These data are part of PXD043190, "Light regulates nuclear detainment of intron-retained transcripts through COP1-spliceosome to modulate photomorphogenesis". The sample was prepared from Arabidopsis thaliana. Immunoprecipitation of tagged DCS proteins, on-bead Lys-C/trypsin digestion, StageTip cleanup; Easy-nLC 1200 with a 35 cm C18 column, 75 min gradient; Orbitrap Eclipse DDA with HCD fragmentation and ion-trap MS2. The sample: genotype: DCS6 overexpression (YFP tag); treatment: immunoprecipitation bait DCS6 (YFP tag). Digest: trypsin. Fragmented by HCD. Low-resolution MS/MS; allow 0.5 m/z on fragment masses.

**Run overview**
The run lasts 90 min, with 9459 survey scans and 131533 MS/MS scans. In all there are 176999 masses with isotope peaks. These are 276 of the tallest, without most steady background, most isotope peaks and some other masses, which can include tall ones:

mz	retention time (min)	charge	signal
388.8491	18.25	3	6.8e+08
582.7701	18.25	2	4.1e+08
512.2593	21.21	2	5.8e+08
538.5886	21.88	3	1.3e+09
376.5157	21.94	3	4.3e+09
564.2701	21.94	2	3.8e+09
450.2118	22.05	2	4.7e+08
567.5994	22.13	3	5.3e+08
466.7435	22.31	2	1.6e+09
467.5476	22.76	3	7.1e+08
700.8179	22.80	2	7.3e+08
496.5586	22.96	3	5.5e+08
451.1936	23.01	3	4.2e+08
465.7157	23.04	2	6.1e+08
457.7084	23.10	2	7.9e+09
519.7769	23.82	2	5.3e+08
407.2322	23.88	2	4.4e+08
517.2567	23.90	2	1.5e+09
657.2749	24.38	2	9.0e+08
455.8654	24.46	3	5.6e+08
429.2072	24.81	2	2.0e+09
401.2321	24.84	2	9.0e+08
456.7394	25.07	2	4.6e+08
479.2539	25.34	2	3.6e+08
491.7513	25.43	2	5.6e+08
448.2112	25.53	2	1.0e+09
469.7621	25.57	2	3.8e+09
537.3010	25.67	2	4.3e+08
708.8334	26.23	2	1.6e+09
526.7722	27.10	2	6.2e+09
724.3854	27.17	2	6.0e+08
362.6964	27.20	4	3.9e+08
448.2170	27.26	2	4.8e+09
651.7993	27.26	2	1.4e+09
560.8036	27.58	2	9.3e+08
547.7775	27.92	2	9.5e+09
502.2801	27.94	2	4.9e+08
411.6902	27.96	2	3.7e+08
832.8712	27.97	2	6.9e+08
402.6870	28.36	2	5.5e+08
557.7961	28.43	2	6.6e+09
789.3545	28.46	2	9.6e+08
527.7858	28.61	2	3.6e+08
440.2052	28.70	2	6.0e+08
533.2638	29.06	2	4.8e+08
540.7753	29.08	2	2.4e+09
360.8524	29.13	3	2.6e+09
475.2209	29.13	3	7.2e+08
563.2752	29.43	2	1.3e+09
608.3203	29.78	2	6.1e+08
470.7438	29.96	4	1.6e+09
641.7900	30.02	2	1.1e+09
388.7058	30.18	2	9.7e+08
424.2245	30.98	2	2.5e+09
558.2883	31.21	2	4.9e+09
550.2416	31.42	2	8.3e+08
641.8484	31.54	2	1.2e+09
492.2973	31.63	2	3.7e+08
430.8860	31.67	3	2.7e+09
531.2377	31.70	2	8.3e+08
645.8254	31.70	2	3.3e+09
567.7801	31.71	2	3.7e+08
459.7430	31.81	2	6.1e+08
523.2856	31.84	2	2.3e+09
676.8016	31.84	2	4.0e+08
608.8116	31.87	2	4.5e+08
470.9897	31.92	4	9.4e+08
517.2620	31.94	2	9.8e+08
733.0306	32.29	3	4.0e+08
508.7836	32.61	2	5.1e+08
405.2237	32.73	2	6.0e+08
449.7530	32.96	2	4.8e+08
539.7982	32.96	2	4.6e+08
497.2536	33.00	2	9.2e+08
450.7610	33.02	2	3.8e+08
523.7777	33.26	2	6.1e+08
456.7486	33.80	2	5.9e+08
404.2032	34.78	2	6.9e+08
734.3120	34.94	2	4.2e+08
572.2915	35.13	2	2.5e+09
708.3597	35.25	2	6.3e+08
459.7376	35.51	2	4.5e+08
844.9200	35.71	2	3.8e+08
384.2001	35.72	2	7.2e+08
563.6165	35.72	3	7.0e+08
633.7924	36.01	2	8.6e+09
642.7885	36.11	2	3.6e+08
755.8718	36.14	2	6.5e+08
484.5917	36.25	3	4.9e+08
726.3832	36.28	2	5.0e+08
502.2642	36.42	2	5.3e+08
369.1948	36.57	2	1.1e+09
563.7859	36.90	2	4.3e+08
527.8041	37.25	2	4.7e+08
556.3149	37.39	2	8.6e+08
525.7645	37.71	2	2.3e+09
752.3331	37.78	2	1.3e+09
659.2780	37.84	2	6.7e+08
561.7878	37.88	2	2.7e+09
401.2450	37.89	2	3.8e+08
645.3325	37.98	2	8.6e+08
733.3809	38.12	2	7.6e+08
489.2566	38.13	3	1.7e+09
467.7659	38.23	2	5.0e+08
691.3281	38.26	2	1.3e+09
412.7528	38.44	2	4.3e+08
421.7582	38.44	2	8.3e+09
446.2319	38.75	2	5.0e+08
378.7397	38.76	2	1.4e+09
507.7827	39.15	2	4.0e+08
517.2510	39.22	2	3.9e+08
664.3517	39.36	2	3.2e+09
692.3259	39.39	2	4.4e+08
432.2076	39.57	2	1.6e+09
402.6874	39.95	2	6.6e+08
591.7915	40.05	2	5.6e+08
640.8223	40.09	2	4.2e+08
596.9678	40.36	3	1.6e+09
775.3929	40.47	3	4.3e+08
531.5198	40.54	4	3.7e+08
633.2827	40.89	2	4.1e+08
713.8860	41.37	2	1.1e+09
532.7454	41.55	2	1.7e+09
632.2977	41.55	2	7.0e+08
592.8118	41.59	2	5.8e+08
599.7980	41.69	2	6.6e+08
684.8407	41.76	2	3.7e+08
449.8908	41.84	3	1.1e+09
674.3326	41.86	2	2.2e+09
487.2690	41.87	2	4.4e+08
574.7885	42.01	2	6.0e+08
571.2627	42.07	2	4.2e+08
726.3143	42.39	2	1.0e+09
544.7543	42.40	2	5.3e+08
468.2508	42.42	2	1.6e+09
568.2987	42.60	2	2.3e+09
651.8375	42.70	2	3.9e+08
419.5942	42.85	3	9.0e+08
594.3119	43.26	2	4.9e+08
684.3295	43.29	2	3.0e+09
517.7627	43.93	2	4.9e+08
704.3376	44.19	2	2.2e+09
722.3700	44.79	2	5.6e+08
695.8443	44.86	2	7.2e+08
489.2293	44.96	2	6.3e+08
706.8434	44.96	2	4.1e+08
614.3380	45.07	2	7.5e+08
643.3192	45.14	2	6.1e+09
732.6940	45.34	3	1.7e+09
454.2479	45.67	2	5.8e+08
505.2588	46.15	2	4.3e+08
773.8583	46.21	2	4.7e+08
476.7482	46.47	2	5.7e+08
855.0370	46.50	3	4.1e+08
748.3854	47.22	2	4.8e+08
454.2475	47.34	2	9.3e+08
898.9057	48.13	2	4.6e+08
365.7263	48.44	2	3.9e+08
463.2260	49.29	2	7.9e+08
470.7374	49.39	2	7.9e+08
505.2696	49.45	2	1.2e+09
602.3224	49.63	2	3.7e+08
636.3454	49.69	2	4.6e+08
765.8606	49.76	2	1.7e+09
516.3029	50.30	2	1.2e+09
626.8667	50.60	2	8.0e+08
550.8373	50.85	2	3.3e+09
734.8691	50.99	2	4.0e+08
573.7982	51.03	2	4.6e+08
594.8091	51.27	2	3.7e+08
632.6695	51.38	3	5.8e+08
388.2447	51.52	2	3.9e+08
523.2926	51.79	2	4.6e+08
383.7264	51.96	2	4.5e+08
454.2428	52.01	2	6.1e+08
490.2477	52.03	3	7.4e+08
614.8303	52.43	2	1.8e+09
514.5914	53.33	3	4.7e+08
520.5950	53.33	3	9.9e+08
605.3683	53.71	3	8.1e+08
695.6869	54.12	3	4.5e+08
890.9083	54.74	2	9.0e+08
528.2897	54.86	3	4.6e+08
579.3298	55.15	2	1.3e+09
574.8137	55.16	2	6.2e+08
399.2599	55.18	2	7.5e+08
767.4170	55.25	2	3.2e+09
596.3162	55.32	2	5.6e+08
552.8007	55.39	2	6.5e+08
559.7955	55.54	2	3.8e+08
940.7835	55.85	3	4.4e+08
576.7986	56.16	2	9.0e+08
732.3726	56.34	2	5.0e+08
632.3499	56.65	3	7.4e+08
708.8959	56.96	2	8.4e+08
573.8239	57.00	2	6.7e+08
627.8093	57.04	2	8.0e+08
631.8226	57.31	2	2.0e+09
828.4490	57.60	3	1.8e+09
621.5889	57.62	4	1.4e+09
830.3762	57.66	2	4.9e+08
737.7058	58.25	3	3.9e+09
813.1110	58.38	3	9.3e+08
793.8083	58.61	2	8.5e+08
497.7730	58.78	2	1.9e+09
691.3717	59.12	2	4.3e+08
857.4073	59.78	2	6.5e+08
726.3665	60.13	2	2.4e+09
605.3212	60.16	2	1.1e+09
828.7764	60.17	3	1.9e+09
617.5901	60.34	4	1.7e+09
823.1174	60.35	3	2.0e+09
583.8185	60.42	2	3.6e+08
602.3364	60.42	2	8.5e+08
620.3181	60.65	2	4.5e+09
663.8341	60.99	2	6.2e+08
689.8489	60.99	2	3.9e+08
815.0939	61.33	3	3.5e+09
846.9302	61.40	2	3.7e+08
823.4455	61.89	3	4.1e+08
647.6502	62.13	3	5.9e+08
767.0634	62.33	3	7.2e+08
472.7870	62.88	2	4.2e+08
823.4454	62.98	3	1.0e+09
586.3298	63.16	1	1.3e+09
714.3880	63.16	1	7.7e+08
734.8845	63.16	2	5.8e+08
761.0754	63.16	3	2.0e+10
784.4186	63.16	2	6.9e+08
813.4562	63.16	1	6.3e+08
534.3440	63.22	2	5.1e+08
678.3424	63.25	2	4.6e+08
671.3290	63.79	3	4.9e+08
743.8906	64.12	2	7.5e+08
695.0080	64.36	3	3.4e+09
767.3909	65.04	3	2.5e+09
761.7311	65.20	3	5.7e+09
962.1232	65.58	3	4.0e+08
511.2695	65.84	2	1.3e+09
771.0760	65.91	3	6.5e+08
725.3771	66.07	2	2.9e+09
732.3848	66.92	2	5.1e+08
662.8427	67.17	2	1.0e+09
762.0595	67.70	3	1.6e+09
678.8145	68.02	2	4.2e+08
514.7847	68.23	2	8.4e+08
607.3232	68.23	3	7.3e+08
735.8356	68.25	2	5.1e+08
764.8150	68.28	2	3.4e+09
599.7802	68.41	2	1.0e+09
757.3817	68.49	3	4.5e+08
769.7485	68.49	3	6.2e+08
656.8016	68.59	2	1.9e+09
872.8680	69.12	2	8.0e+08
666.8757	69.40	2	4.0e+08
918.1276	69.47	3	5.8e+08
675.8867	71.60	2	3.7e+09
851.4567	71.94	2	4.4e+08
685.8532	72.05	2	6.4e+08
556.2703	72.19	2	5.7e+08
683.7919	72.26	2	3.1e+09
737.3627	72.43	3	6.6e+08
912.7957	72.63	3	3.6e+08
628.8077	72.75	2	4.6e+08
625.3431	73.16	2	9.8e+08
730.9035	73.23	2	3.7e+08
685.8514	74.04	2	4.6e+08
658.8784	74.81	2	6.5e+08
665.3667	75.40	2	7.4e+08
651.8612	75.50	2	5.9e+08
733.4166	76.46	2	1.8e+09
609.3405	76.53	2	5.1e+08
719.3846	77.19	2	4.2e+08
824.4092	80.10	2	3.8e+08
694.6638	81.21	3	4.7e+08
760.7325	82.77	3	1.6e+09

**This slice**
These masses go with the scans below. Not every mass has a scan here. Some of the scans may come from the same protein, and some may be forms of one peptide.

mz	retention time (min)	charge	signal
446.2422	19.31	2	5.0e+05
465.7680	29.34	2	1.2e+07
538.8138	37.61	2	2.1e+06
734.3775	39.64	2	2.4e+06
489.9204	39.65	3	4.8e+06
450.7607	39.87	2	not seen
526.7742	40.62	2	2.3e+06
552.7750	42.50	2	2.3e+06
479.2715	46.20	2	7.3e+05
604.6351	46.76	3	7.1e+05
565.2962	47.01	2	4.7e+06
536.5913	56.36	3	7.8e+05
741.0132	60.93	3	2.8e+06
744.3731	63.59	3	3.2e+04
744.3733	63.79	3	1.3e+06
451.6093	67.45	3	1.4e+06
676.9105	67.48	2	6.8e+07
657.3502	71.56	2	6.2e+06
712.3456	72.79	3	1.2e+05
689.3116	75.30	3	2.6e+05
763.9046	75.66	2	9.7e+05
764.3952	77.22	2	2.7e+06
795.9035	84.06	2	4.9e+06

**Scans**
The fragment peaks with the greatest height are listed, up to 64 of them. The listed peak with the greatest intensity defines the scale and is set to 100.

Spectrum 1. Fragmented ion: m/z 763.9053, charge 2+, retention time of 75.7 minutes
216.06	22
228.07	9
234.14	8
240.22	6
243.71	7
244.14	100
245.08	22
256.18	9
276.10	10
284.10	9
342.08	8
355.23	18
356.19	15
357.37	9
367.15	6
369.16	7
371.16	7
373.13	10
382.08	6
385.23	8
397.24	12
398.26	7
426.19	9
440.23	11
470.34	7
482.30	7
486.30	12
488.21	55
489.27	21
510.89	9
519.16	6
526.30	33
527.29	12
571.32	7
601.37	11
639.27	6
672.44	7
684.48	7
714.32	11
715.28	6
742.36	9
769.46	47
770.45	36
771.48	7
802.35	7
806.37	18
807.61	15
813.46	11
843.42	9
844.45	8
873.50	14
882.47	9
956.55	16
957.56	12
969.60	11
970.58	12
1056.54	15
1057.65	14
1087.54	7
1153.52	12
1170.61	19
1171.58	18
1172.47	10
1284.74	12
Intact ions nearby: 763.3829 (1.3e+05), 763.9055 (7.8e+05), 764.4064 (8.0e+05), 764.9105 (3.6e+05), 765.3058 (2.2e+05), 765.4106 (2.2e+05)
Best match: GWLNSSLPWIEPK (prob. 99%)
Protein: Rhodanese-like domain-containing protein 4, chloroplastic (STR4, Q9M158)
Fragment assignments:
  216.06 a2
  244.14 y2 or b2
  355.23 y3-H2O
  373.13 y3
  385.23 y6²⁺
  486.30 y4
  672.44 y5
  769.46 y6
  882.47 y7
  969.60 y8
  1056.54 y9
  1170.61 y10

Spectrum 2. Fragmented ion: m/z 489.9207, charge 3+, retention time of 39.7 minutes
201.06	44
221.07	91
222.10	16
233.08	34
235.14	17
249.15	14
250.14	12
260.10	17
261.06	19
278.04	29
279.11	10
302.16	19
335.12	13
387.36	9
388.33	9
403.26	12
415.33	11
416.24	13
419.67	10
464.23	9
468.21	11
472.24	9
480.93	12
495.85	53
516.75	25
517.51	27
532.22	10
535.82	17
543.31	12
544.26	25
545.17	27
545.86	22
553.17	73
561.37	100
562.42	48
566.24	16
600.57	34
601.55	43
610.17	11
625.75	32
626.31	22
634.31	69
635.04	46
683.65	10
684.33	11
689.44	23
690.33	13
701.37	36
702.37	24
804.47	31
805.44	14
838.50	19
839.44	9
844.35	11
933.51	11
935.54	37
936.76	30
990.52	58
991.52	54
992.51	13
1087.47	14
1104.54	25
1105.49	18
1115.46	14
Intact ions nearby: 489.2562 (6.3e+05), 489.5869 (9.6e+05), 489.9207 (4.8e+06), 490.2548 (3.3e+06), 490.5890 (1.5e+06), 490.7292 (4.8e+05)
Best match: TVYNGEDKPGFLK (prob. 99%)
Protein: Rhodanese-like domain-containing protein 4, chloroplastic (STR4, Q9M158)
Fragment assignments:
  201.06 b2
  260.10 y2
  464.23 y4
  495.85 y9²⁺
  543.31 y5-H2O
  553.17 y10²⁺
  561.37 y5
  562.42 y5 iso1
  634.31 y11²⁺
  684.33 y12²⁺
  689.44 y6
  690.33 y6 iso1
  804.47 y7
  805.44 y7 iso1
  933.51 y8
  990.52 y9
  1104.54 y10
  1105.49 y10 iso1

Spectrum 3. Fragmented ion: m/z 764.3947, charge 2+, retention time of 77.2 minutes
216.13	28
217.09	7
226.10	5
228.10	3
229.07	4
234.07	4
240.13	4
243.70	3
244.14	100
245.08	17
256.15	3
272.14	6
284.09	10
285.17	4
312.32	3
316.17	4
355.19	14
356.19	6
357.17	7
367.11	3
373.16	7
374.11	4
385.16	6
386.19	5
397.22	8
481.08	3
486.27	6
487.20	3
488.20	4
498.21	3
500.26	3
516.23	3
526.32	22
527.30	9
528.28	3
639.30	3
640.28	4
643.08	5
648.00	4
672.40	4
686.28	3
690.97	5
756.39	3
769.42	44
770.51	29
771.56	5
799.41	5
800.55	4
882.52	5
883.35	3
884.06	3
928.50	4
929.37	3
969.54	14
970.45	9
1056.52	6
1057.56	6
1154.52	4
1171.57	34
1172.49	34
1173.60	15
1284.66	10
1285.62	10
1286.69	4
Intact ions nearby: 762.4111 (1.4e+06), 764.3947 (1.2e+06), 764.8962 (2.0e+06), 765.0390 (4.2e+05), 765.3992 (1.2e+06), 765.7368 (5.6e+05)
Compared with scan 1, the neutral mass is about 0.98 Da heavier. Shared peaks include scan 1's y3, y4, y5, y6, y6²⁺, y7, y8 and y9.
Best match: GWLN[Deamidated]SSLPWIEPK (prob. 95%)
Protein: Rhodanese-like domain-containing protein 4, chloroplastic (STR4, Q9M158)
Fragment assignments:
  216.13 a2
  244.14 y2
  355.19 y3-H2O
  357.17 b3
  373.16 y3
  385.16 y6²⁺
  486.27 y4
  672.40 y5
  769.42 y6
  882.52 y7
  883.35 y7 iso1
  969.54 y8
  970.45 y8 iso1
  1056.52 y9
  1154.52 y10-NH3
  1171.57 y10
  1284.66 y11

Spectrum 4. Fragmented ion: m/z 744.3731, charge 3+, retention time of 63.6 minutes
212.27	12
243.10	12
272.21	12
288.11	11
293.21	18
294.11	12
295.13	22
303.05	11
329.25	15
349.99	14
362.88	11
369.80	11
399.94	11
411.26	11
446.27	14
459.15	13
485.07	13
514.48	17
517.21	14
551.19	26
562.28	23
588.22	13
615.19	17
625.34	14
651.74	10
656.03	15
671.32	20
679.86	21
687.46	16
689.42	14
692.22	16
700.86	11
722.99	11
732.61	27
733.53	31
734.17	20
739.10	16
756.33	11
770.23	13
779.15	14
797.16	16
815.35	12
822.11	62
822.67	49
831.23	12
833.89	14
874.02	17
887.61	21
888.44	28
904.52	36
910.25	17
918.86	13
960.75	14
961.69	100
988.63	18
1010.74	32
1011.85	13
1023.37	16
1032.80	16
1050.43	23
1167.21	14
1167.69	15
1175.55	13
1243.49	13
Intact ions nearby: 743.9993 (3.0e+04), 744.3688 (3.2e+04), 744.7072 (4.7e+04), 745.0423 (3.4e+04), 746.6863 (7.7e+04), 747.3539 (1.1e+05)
Best match: NPVDYSRPQGETNLVDWLK (prob. 98%)
Protein: Probable serine/threonine-protein kinase At1g01540 (At1g01540, Q3EDL4)
Fragment assignments:
  212.27 b2
  293.21 b3-H2O
  446.27 y3
  588.22 y10²⁺
  651.74 y11²⁺
  815.35 b7-NH3
  822.11 y14²⁺
  887.61 y7
  988.63 y8
  1010.74 y17²⁺
  1243.49 b11

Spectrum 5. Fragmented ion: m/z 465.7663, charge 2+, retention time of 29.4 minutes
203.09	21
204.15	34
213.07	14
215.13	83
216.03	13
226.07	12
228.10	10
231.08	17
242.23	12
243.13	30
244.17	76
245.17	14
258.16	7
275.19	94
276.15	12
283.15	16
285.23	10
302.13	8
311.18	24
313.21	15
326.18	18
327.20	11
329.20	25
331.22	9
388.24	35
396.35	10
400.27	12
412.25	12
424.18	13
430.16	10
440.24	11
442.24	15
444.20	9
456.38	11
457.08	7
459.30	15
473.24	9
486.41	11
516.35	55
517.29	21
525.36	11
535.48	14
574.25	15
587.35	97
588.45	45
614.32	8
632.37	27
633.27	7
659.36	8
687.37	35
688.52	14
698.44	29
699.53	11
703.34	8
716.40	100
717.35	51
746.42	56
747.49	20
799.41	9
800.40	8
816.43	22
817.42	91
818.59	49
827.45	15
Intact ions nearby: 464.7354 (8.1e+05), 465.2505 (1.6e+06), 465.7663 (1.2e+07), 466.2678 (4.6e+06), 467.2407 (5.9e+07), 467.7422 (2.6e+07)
Best match: LTEAGAIAGK (prob. 99%)
Protein: Glutaredoxin-C2 (GRXC2, Q9FNE2)
Fragment assignments:
  204.15 y2
  215.13 b2
  258.16 y3-NH3
  275.19 y3
  326.18 b3-H2O
  388.24 y4
  442.24 y5-NH3
  459.30 y5
  516.35 y6
  517.29 y6 iso1
  525.36 b6-H2O
  587.35 y7
  588.45 y7 iso1
  716.40 y8
  717.35 y8 iso1
  799.41 y9-H2O
  817.42 y9
  818.59 y9 iso1

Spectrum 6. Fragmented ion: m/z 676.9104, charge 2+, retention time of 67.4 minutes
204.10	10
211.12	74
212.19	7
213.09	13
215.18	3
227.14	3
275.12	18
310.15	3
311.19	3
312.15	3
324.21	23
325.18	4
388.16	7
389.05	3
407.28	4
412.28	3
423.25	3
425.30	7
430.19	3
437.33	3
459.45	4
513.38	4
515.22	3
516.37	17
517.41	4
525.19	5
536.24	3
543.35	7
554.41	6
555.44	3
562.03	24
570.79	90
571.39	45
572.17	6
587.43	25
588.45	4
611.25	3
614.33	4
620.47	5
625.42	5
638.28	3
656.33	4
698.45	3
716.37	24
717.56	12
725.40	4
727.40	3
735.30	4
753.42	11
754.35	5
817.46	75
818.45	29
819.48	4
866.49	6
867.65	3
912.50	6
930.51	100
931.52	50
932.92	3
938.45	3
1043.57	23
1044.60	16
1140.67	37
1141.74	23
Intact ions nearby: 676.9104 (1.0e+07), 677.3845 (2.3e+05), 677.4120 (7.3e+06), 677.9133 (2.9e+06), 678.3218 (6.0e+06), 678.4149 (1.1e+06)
Relative to scan 5, the neutral mass is about 422.29 Da heavier. Shared peaks include that scan's y2, y3, y4, y6, y7, y8 and y9.
Best match: LVPLLTEAGAIAGK (prob. 99%)
Protein: Glutaredoxin-C2 (GRXC2, Q9FNE2)
Fragment assignments:
  204.10 y2
  213.09 b2
  275.12 y3
  310.15 b3
  388.16 y4
  423.25 b4
  516.37 y6
  517.41 y6 iso1
  536.24 b5
  562.03 y12-H2O²⁺
  570.79 y12²⁺
  587.43 y7
  588.45 y7 iso1
  698.45 y8-H2O
  716.37 y8
  717.56 y8 iso1
  817.46 y9
  818.45 y9 iso1
  866.49 a9
  912.50 y10-H2O
  930.51 y10
  931.52 y10 iso1
  1043.57 y11
  1044.60 y11 iso1
  1140.67 y12
  1141.74 y12 iso1

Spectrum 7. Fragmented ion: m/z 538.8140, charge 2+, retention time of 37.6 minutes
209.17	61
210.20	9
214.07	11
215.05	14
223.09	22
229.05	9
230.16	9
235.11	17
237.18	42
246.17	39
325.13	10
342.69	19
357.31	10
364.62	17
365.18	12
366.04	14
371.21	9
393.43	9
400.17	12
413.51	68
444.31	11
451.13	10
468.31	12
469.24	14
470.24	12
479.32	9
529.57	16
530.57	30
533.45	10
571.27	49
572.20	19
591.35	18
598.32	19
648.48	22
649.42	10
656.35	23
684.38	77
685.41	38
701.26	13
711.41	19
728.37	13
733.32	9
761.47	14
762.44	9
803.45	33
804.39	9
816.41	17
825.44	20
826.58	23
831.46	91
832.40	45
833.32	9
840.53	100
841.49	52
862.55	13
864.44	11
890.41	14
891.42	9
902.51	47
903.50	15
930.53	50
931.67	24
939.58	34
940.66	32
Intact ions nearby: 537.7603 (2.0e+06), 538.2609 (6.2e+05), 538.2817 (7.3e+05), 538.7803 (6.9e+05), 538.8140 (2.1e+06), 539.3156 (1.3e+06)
Best match: HVEILNPVR (prob. 95%)
Protein: Aspartate--tRNA ligase, chloroplastic/mitochondrial (At4g33760, F4JJT9)
Fragment assignments:
  209.17 a2
  237.18 b2
  366.04 b3
  371.21 y3
  479.32 b4
  598.32 y5
  711.41 y6
  803.45 b7
  804.39 b7 iso1
  840.53 y7
  841.49 y7 iso1
  902.51 b8
  903.50 b8 iso1
  939.58 y8

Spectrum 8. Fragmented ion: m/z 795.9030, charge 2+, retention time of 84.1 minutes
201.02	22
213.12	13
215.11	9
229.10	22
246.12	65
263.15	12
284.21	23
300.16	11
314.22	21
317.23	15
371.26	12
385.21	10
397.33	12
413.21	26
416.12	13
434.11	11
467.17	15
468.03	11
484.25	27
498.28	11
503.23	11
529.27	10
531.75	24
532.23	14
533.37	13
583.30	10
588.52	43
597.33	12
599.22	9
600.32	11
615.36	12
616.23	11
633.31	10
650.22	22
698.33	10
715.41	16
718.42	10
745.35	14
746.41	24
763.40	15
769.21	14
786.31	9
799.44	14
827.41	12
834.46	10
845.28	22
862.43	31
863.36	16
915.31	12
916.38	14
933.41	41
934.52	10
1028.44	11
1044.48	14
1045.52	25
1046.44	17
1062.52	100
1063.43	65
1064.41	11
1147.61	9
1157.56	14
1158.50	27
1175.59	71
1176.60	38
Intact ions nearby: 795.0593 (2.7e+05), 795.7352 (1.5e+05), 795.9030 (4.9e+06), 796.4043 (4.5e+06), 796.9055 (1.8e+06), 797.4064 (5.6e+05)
Best match: FDGNSELVAELVALN (prob. 99%)
Protein: Rhodanese-like domain-containing protein 4, chloroplastic (STR4, Q9M158)
Fragment assignments:
  229.10 y2-NH3
  246.12 y2
  263.15 b2
  300.16 y3-NH3
  317.23 y3
  434.11 b4
  503.23 b5-H2O
  529.27 y5
  633.31 b6-NH3
  650.22 b6
  745.35 b7-H2O
  746.41 b7-NH3
  763.40 b7
  834.46 a8
  862.43 b8
  863.36 b8 iso1
  916.38 b9-NH3
  933.41 b9
  934.52 b9 iso1
  1044.48 b10-H2O
  1045.52 b10-NH3
  1046.44 b10-NH3 iso1
  1062.52 b10
  1063.43 b10 iso1
  1147.61 a11
  1157.56 b11-H2O or y11
  1158.50 b11-NH3
  1175.59 b11
  1176.60 b11 iso1

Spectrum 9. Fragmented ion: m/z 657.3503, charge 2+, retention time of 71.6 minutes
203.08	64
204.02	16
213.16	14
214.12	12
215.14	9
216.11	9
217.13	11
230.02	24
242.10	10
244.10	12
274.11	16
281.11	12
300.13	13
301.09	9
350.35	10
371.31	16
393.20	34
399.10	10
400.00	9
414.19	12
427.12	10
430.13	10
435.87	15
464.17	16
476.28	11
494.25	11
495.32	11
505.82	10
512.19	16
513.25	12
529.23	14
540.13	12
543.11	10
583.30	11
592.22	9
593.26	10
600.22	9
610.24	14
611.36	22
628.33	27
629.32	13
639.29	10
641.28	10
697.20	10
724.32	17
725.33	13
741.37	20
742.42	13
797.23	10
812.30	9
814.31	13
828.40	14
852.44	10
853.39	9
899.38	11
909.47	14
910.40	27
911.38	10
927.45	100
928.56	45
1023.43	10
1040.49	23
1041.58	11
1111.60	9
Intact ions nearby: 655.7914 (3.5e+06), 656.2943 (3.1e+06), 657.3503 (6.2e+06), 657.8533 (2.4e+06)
Best match: VLDNGEIEGIAAL (prob. 99%)
Protein: Aspartate--tRNA ligase, chloroplastic/mitochondrial (At4g33760, F4JJT9)
Fragment assignments:
  203.08 y2
  213.16 b2
  274.11 y3
  300.13 a3
  414.19 a4
  610.24 b6-H2O
  628.33 b6
  629.32 b6 iso1
  724.32 b7-NH3
  741.37 b7
  852.44 b8-H2O
  909.47 b9-H2O
  910.40 b9-NH3
  911.38 b9-NH3 iso1
  927.45 b9
  928.56 b9 iso1
  1040.49 b10
  1041.58 b10 iso1
  1111.60 b11

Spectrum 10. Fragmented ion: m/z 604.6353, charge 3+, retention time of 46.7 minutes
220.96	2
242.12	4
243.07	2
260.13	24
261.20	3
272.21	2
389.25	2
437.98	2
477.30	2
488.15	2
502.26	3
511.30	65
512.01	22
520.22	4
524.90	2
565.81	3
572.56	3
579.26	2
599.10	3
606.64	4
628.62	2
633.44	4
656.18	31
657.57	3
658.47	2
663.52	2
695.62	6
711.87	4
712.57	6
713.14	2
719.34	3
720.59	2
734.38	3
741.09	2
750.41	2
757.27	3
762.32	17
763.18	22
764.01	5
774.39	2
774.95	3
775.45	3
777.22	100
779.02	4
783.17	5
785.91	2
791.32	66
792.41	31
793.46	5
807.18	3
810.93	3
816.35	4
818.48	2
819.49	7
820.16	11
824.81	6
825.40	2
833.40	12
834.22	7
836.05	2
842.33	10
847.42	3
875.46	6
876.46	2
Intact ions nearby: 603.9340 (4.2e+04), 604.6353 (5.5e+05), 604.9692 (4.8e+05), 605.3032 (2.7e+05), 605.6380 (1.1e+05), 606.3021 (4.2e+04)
Best match: YGSDRPDTRFDLELK (prob. 99%)
Protein: Aspartate--tRNA ligase, chloroplastic/mitochondrial (At4g33760, F4JJT9)
Fragment assignments:
  220.96 b2
  260.13 y2
  511.30 y8²⁺
  656.18 b11²⁺
  777.22 b13²⁺
  791.32 b7
  792.41 b7 iso1
  833.40 b14²⁺

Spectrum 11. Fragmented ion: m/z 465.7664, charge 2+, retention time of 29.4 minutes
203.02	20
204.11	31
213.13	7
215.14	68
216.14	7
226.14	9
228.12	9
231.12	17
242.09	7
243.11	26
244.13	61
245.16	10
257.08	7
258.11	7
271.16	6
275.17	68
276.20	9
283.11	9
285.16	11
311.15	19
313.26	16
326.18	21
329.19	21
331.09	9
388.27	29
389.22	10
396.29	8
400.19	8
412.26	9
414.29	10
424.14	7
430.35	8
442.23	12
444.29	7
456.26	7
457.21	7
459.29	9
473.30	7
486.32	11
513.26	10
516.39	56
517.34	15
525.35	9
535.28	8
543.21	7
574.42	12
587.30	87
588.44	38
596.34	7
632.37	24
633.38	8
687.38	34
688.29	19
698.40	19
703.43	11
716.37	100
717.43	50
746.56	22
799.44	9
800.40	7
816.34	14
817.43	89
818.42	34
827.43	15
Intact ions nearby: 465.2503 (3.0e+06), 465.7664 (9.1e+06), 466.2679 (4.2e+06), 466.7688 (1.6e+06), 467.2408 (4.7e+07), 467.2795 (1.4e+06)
Same precursor as scan 5 and at about the same time. Recurring here: that scan's y2, y3, y4, y5, y6, y7, y8 and y9.
Best match: LTEAGAIAGK (prob. 99%)
Protein: Glutaredoxin-C2 (GRXC2, Q9FNE2)
Fragment assignments:
  204.11 y2
  215.14 b2
  257.08 y3-H2O
  275.17 y3
  326.18 b3-H2O
  388.27 y4
  389.22 y4 iso1
  400.19 y9-H2O²⁺
  442.23 y5-NH3
  444.29 a5
  459.29 y5
  516.39 y6
  517.34 y6 iso1
  525.35 b6-H2O
  543.21 b6
  587.30 y7
  588.44 y7 iso1
  698.40 y8-H2O
  716.37 y8
  717.43 y8 iso1
  799.44 y9-H2O
  817.43 y9
  818.42 y9 iso1

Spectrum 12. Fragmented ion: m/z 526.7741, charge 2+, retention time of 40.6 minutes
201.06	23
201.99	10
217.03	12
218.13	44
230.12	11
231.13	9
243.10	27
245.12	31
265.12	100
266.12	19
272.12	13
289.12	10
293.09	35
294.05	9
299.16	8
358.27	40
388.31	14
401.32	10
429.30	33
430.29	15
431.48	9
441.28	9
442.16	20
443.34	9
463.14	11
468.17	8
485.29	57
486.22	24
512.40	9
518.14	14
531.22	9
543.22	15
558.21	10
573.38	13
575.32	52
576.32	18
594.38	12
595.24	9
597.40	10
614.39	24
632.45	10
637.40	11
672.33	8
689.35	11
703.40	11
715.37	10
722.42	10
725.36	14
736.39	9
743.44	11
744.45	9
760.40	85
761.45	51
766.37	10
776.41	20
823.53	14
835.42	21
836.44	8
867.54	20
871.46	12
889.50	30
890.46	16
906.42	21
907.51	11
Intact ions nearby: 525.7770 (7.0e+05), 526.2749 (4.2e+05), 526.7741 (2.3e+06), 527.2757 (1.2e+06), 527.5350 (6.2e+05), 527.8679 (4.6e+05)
Best match: YEGKPFLAQ (prob. 99%)
Protein: Alpha-xylosidase 1 (XYL1, Q9S7Y7) (or a close relative)
Fragment assignments:
  201.06 y2-NH3
  218.13 y2
  265.12 a2
  293.09 b2
  575.32 y5
  576.32 y5 iso1
  703.40 y6
  722.42 b6
  743.44 y7-NH3
  760.40 y7
  761.45 y7 iso1
  835.42 b7
  836.44 b7 iso1
  871.46 y8-H2O
  889.50 y8
  890.46 y8 iso1
  906.42 b8
  907.51 b8 iso1

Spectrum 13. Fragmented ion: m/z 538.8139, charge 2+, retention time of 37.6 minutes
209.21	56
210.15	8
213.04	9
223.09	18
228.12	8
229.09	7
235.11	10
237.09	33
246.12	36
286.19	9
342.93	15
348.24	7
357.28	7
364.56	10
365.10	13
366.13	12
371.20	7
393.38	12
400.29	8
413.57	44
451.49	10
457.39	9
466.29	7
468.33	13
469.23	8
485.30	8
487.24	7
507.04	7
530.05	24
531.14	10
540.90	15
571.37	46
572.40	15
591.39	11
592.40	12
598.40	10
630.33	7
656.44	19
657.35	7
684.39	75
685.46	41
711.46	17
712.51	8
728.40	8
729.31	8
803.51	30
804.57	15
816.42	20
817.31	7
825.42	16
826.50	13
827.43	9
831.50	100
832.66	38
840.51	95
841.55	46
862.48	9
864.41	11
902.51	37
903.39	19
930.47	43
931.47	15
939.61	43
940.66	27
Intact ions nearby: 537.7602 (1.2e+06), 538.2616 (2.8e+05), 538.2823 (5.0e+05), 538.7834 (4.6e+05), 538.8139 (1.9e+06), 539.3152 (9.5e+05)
Same precursor as scan 7 and at about the same time. Shared peaks include scan 7's b2, b7, b8, y3, y5, y6, y7 and y8.
Best match: HVEILNPVR (prob. 99%)
Protein: Aspartate--tRNA ligase, chloroplastic/mitochondrial (At4g33760, F4JJT9)
Fragment assignments:
  209.21 a2
  237.09 b2
  348.24 b3-H2O
  371.20 y3
  485.30 y4
  530.05 p-H2O²⁺
  592.40 b5
  598.40 y5
  711.46 y6
  712.51 y6 iso1
  803.51 b7
  804.57 b7 iso1
  840.51 y7
  841.55 y7 iso1
  902.51 b8
  903.39 b8 iso1
  939.61 y8
  940.66 y8 iso1

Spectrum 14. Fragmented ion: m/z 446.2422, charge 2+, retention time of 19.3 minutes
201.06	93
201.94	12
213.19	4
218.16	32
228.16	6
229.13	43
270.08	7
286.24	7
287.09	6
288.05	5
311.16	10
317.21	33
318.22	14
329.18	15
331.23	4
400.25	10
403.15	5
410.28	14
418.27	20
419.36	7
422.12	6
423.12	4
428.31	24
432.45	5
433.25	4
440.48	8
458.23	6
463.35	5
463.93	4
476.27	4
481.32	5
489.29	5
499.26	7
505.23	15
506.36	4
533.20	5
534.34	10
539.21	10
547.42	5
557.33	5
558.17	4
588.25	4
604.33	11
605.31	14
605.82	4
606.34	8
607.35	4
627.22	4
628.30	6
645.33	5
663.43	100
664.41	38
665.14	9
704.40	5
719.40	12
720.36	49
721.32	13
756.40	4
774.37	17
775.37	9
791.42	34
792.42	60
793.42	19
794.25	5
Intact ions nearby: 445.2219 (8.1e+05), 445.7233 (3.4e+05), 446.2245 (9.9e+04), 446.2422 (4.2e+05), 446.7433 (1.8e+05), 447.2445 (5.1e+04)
Best match: VEGTSTVAK (prob. 99%)
Protein: ATP-dependent Clp protease ATP-binding subunit CLPT1, chloroplastic (CLPT1, Q93WL3)
Fragment assignments:
  201.06 a2
  218.16 y2
  229.13 b2
  286.24 b3
  317.21 y3
  400.25 y4-H2O
  418.27 y4
  419.36 y4 iso1
  505.23 y5
  506.36 y5 iso1
  557.33 b6-H2O
  588.25 y6-H2O
  606.34 y6
  607.35 y6 iso1
  645.33 y7-H2O
  663.43 y7
  664.41 y7 iso1
  774.37 y8-H2O
  792.42 y8
  793.42 y8 iso1

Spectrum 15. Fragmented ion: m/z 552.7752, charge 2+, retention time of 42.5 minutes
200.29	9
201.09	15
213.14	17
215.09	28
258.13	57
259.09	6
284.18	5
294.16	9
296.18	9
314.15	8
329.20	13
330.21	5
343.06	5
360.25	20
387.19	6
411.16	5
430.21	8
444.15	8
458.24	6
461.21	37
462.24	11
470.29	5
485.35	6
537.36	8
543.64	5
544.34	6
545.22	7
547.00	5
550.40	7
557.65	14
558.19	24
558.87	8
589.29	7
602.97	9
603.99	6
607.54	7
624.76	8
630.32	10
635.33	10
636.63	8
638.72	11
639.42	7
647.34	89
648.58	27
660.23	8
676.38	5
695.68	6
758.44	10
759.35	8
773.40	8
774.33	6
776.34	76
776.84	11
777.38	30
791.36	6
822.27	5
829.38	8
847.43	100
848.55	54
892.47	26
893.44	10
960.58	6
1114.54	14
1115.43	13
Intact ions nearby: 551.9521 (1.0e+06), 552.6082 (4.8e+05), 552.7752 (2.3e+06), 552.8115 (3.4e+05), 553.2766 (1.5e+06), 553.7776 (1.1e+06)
Best match: SGLAEWTGQR (prob. 99%)
Protein: Glutaredoxin-C2 (GRXC2, Q9FNE2)
Fragment assignments:
  258.13 b3
  329.20 b4
  360.25 y3
  430.21 a5
  444.15 y4-NH3
  458.24 b5
  461.21 y4
  462.24 y4 iso1
  630.32 y5-NH3
  647.34 y5
  758.44 y6-H2O
  776.34 y6
  829.38 y7-H2O
  847.43 y7
  848.55 y7 iso1
  960.58 y8

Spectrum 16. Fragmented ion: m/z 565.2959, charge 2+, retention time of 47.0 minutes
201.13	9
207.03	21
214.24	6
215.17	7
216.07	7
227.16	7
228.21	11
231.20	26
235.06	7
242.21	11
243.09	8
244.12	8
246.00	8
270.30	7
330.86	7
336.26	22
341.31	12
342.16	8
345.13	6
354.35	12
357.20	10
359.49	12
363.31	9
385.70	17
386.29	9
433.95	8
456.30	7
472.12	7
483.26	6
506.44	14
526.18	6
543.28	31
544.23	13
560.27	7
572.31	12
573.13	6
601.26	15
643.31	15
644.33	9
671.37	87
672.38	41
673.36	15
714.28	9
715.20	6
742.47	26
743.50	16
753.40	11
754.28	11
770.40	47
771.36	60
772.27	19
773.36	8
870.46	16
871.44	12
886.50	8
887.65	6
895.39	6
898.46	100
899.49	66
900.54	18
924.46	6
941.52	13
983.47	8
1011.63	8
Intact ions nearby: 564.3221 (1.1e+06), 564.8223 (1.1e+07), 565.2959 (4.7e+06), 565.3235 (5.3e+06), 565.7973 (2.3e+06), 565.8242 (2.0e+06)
Best match: TRTPSEVDPK (prob. 98%)
Protein: Aspartate--tRNA ligase, chloroplastic/mitochondrial (At4g33760, F4JJT9)
Fragment assignments:
  227.16 y2-NH3
  341.31 b3-H2O or y3-H2O
  386.29 y7²⁺ or b7²⁺
  456.30 b4
  526.18 b5-NH3
  543.28 b5
  544.23 b5 iso1
  753.40 b7-H2O or y7-H2O
  771.36 y7
  772.27 y7 iso1
  886.50 b8
  887.65 b8 iso1
  983.47 b9
  1011.63 y9-NH3

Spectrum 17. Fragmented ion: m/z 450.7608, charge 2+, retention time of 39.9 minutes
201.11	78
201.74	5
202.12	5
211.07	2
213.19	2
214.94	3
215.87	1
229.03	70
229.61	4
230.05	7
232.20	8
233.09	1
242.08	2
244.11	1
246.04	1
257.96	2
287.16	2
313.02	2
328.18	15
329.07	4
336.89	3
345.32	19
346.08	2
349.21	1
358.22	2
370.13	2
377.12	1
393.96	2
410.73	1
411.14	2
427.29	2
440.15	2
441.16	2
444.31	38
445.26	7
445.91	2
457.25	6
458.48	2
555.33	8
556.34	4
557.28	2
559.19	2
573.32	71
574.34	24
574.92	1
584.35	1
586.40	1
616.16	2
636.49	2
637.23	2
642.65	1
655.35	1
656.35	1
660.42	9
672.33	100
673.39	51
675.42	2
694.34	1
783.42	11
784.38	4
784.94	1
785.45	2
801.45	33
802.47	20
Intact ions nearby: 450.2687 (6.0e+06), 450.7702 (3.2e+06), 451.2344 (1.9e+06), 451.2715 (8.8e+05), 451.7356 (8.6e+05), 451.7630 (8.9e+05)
Best match: VEVEVIGR (prob. 99%)
Protein: Probable serine/threonine-protein kinase At1g01540 (At1g01540, Q3EDL4)
Fragment assignments:
  201.11 a2
  211.07 b2-H2O
  229.03 b2
  232.20 y2
  287.16 y5²⁺
  328.18 b3
  336.89 y6²⁺
  345.32 y3
  444.31 y4
  445.26 y4 iso1
  457.25 b4
  555.33 y5-H2O
  573.32 y5
  574.34 y5 iso1
  672.33 y6
  673.39 y6 iso1
  783.42 y7-H2O
  801.45 y7
  802.47 y7 iso1

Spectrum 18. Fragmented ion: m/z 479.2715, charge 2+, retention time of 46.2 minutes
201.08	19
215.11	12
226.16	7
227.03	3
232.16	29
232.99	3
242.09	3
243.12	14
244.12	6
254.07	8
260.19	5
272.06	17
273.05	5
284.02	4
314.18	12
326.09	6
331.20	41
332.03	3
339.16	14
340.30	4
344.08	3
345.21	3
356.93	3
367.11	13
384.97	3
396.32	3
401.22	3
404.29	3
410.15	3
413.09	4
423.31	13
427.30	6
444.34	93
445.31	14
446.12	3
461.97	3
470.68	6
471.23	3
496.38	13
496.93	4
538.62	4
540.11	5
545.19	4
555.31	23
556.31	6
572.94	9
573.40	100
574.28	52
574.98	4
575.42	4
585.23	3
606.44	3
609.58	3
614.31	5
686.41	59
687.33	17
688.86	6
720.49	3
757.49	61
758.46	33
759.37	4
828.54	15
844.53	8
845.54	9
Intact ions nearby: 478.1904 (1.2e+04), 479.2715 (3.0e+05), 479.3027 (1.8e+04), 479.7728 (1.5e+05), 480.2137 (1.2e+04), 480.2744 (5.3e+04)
Best match: EAALELVGR (prob. 99%)
Protein: Sister chromatid cohesion protein SCC2 (SCC2, A5HEI1)
Fragment assignments:
  201.08 b2
  215.11 y2-NH3
  232.16 y2
  254.07 b3-H2O
  272.06 b3
  314.18 y3-NH3
  331.20 y3
  367.11 b4-H2O
  427.30 y4-NH3
  444.34 y4
  445.31 y4 iso1
  555.31 y5-H2O
  573.40 y5
  686.41 y6
  687.33 y6 iso1
  757.49 y7
  758.46 y7 iso1
  828.54 y8

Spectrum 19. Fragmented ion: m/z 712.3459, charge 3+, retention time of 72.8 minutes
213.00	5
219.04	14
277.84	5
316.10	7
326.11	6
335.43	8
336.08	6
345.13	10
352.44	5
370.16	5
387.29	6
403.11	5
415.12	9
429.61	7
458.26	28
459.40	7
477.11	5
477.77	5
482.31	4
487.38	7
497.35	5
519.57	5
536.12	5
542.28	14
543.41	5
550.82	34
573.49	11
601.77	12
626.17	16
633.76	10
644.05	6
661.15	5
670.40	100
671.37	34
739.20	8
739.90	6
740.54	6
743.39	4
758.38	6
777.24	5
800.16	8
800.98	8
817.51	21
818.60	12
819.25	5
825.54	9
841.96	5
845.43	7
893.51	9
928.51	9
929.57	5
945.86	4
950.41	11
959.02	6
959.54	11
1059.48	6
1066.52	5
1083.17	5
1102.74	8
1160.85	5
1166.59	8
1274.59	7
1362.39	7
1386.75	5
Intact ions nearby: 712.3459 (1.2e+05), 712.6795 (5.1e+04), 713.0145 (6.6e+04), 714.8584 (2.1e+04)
Best match: SMPGMEQTLTNQFPDLGLR (prob. 99%)
Protein: Chloroplastic lipocalin (CHL, Q9STS7)
Fragment assignments:
  219.04 b2
  316.10 b3
  345.13 y3
  458.26 y4
  459.40 y4 iso1
  573.49 y5
  670.40 y6
  671.37 y6 iso1
  817.51 y7
  818.60 y7 iso1
  928.51 y8-NH3
  929.57 y8-NH3 iso1
  950.41 y17-NH3²⁺ or y17-H2O²⁺
  959.02 y17²⁺

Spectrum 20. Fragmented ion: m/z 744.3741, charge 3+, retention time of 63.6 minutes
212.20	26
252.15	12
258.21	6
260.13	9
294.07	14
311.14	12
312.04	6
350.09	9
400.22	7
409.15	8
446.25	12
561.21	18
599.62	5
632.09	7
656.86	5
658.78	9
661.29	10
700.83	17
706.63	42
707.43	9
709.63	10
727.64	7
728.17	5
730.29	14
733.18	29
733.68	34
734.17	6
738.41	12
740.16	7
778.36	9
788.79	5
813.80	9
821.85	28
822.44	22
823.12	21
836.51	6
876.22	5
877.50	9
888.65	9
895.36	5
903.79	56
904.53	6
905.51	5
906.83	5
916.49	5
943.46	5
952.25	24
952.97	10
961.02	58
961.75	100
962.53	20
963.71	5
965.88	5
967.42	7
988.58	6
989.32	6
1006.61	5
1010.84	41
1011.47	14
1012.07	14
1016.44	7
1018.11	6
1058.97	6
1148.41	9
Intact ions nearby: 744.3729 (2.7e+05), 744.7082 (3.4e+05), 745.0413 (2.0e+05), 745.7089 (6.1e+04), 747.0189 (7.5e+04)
The same precursor as scan 4 and at about the same time. Recurring here: scan 4's b2, y3, y8, y14²⁺ and y17²⁺.
Best match: NPVDYSRPQGETNLVDWLK (prob. 99%)
Protein: Probable serine/threonine-protein kinase At1g01540 (At1g01540, Q3EDL4)
Fragment assignments:
  212.20 b2
  260.13 y2
  294.07 b3-NH3
  311.14 b3
  409.15 b4-NH3
  446.25 y3
  561.21 y4
  706.63 y18³⁺
  730.29 b13²⁺
  738.41 p-H2O³⁺
  778.36 y13²⁺
  821.85 y14²⁺
  903.79 y15²⁺
  961.02 y16²⁺
  988.58 y8
  1010.84 y17²⁺
  1058.97 y18²⁺

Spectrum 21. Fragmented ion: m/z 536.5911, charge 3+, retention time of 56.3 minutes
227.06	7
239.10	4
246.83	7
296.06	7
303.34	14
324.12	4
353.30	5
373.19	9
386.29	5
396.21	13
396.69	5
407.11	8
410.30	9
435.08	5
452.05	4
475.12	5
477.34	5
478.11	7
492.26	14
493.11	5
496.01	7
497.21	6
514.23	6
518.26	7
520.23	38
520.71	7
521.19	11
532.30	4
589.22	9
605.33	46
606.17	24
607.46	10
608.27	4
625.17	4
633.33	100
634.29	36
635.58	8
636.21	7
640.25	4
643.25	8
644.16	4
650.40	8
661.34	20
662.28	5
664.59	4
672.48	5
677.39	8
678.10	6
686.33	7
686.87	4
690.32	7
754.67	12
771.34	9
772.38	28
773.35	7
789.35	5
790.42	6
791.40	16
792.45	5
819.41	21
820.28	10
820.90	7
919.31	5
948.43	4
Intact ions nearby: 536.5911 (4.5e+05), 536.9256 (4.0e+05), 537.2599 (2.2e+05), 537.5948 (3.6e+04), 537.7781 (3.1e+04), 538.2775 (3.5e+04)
Best match: SREFLWQEGHTAF (prob. 99%)
Protein: Proline--tRNA ligase, cytoplasmic (At3g62120, Q9M1R2)
Fragment assignments:
  227.06 b2-NH3
  373.19 b3
  410.30 b6²⁺
  492.26 a4
  514.23 y5-H2O
  520.23 b4
  532.30 y5
  605.33 a5
  633.33 b5
  634.29 b5 iso1
  661.34 y6
  662.28 y6 iso1
  686.33 b11²⁺
  771.34 y7-H2O
  789.35 y7
  819.41 b6
  820.28 b6 iso1

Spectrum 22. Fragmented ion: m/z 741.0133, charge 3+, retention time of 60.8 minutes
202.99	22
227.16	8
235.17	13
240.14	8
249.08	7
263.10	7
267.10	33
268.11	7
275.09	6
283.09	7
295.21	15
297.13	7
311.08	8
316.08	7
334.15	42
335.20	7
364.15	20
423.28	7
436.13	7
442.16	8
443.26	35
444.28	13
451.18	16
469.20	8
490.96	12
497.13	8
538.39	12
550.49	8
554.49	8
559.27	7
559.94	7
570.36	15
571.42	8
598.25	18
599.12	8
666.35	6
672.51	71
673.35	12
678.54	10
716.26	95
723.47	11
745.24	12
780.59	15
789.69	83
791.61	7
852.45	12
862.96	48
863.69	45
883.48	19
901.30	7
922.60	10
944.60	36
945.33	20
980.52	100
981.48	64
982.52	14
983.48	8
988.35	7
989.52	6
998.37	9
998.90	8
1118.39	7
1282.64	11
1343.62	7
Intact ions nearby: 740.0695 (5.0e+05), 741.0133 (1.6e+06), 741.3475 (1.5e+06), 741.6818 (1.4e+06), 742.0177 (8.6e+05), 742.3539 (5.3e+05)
Best match: SDMYFFSPEHPPLTEPAQK (prob. 99%)
Protein: ATP-dependent Clp protease ATP-binding subunit CLPT1, chloroplastic (CLPT1, Q93WL3)
Fragment assignments:
  202.99 b2
  249.08 b4²⁺
  275.09 y2
  316.08 b3-H2O
  334.15 b3
  443.26 y4
  444.28 y4 iso1
  469.20 a4
  490.96 y9²⁺
  497.13 b4
  559.27 y10²⁺
  672.51 y12²⁺
  673.35 y6
  716.26 y13²⁺
  780.59 y14-H2O²⁺
  789.69 y14²⁺
  862.96 y15²⁺
  883.48 y8
  944.60 y16²⁺
  980.52 y9
  981.48 y9 iso1
  1343.62 y12

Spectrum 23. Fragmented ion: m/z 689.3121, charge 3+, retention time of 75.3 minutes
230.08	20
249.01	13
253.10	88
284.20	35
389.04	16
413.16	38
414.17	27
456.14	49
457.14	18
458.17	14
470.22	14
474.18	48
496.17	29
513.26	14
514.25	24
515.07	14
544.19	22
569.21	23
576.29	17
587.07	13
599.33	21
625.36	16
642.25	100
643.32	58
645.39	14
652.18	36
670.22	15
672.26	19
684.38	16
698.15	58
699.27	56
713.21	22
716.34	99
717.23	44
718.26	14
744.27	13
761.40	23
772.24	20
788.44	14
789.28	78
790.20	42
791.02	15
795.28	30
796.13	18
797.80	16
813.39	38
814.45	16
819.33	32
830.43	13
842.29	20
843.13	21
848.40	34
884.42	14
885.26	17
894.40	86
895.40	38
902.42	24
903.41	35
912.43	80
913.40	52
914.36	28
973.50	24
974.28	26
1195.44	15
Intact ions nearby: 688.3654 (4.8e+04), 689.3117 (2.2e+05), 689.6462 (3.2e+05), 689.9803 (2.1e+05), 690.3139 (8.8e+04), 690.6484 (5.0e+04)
Best match: unidentified

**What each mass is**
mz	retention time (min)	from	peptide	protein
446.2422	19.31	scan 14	VEGTSTVAK	CLPT1
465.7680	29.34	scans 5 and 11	LTEAGAIAGK	GRXC2
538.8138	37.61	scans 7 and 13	HVEILNPVR	At4g33760
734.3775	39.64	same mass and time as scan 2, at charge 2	TVYNGEDKPGFLK	STR4
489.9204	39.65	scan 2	TVYNGEDKPGFLK	STR4
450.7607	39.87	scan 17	VEVEVIGR	At1g01540
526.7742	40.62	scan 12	YEGKPFLAQ	XYL1 (or a close relative)
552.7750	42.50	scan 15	SGLAEWTGQR	GRXC2
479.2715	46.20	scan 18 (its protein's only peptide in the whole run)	EAALELVGR	SCC2 (rests on one peptide)
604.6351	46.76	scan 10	YGSDRPDTRFDLELK	At4g33760
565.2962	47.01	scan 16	TRTPSEVDPK	At4g33760
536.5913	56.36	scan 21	SREFLWQEGHTAF	At3g62120
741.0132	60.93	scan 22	SDMYFFSPEHPPLTEPAQK	CLPT1
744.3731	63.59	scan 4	NPVDYSRPQGETNLVDWLK	At1g01540
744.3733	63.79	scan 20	NPVDYSRPQGETNLVDWLK	At1g01540
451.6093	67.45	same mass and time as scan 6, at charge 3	LVPLLTEAGAIAGK	GRXC2
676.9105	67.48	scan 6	LVPLLTEAGAIAGK	GRXC2
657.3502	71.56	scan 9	VLDNGEIEGIAAL	At4g33760
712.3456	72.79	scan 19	SMPGMEQTLTNQFPDLGLR	CHL
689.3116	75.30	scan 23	not assigned	-
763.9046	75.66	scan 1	GWLNSSLPWIEPK	STR4
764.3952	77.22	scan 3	GWLN[Deamidated]SSLPWIEPK	STR4
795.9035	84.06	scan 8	FDGNSELVAELVALN	STR4

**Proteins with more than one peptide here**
- Scans 1, 2, 3 and 8: 3 peptides of Rhodanese-like domain-containing protein 4, chloroplastic (STR4, Q9M158). These scans cover residues 177-189, 209-223 and 240-252 of its 466 residues.
- Scans 4, 17 and 20: 2 peptides of Probable serine/threonine-protein kinase At1g01540 (At1g01540, Q3EDL4). These scans cover residues 197-204 and 354-372 of its 472 residues.
- Scans 5, 6, 11 and 15: 3 peptides of Glutaredoxin-C2 (GRXC2, Q9FNE2). These scans cover residues 56-65 and 92-105 of its 111 residues.
- Scans 7, 9, 10, 13 and 16: 4 peptides of Aspartate--tRNA ligase, chloroplastic/mitochondrial (At4g33760, F4JJT9). These scans cover residues 172-180, 362-376, 439-451 and 645-654 of its 664 residues.
- Scans 14 and 22: 2 peptides of ATP-dependent Clp protease ATP-binding subunit CLPT1, chloroplastic (CLPT1, Q93WL3). These scans cover residues 120-128 and 151-169 of its 238 residues.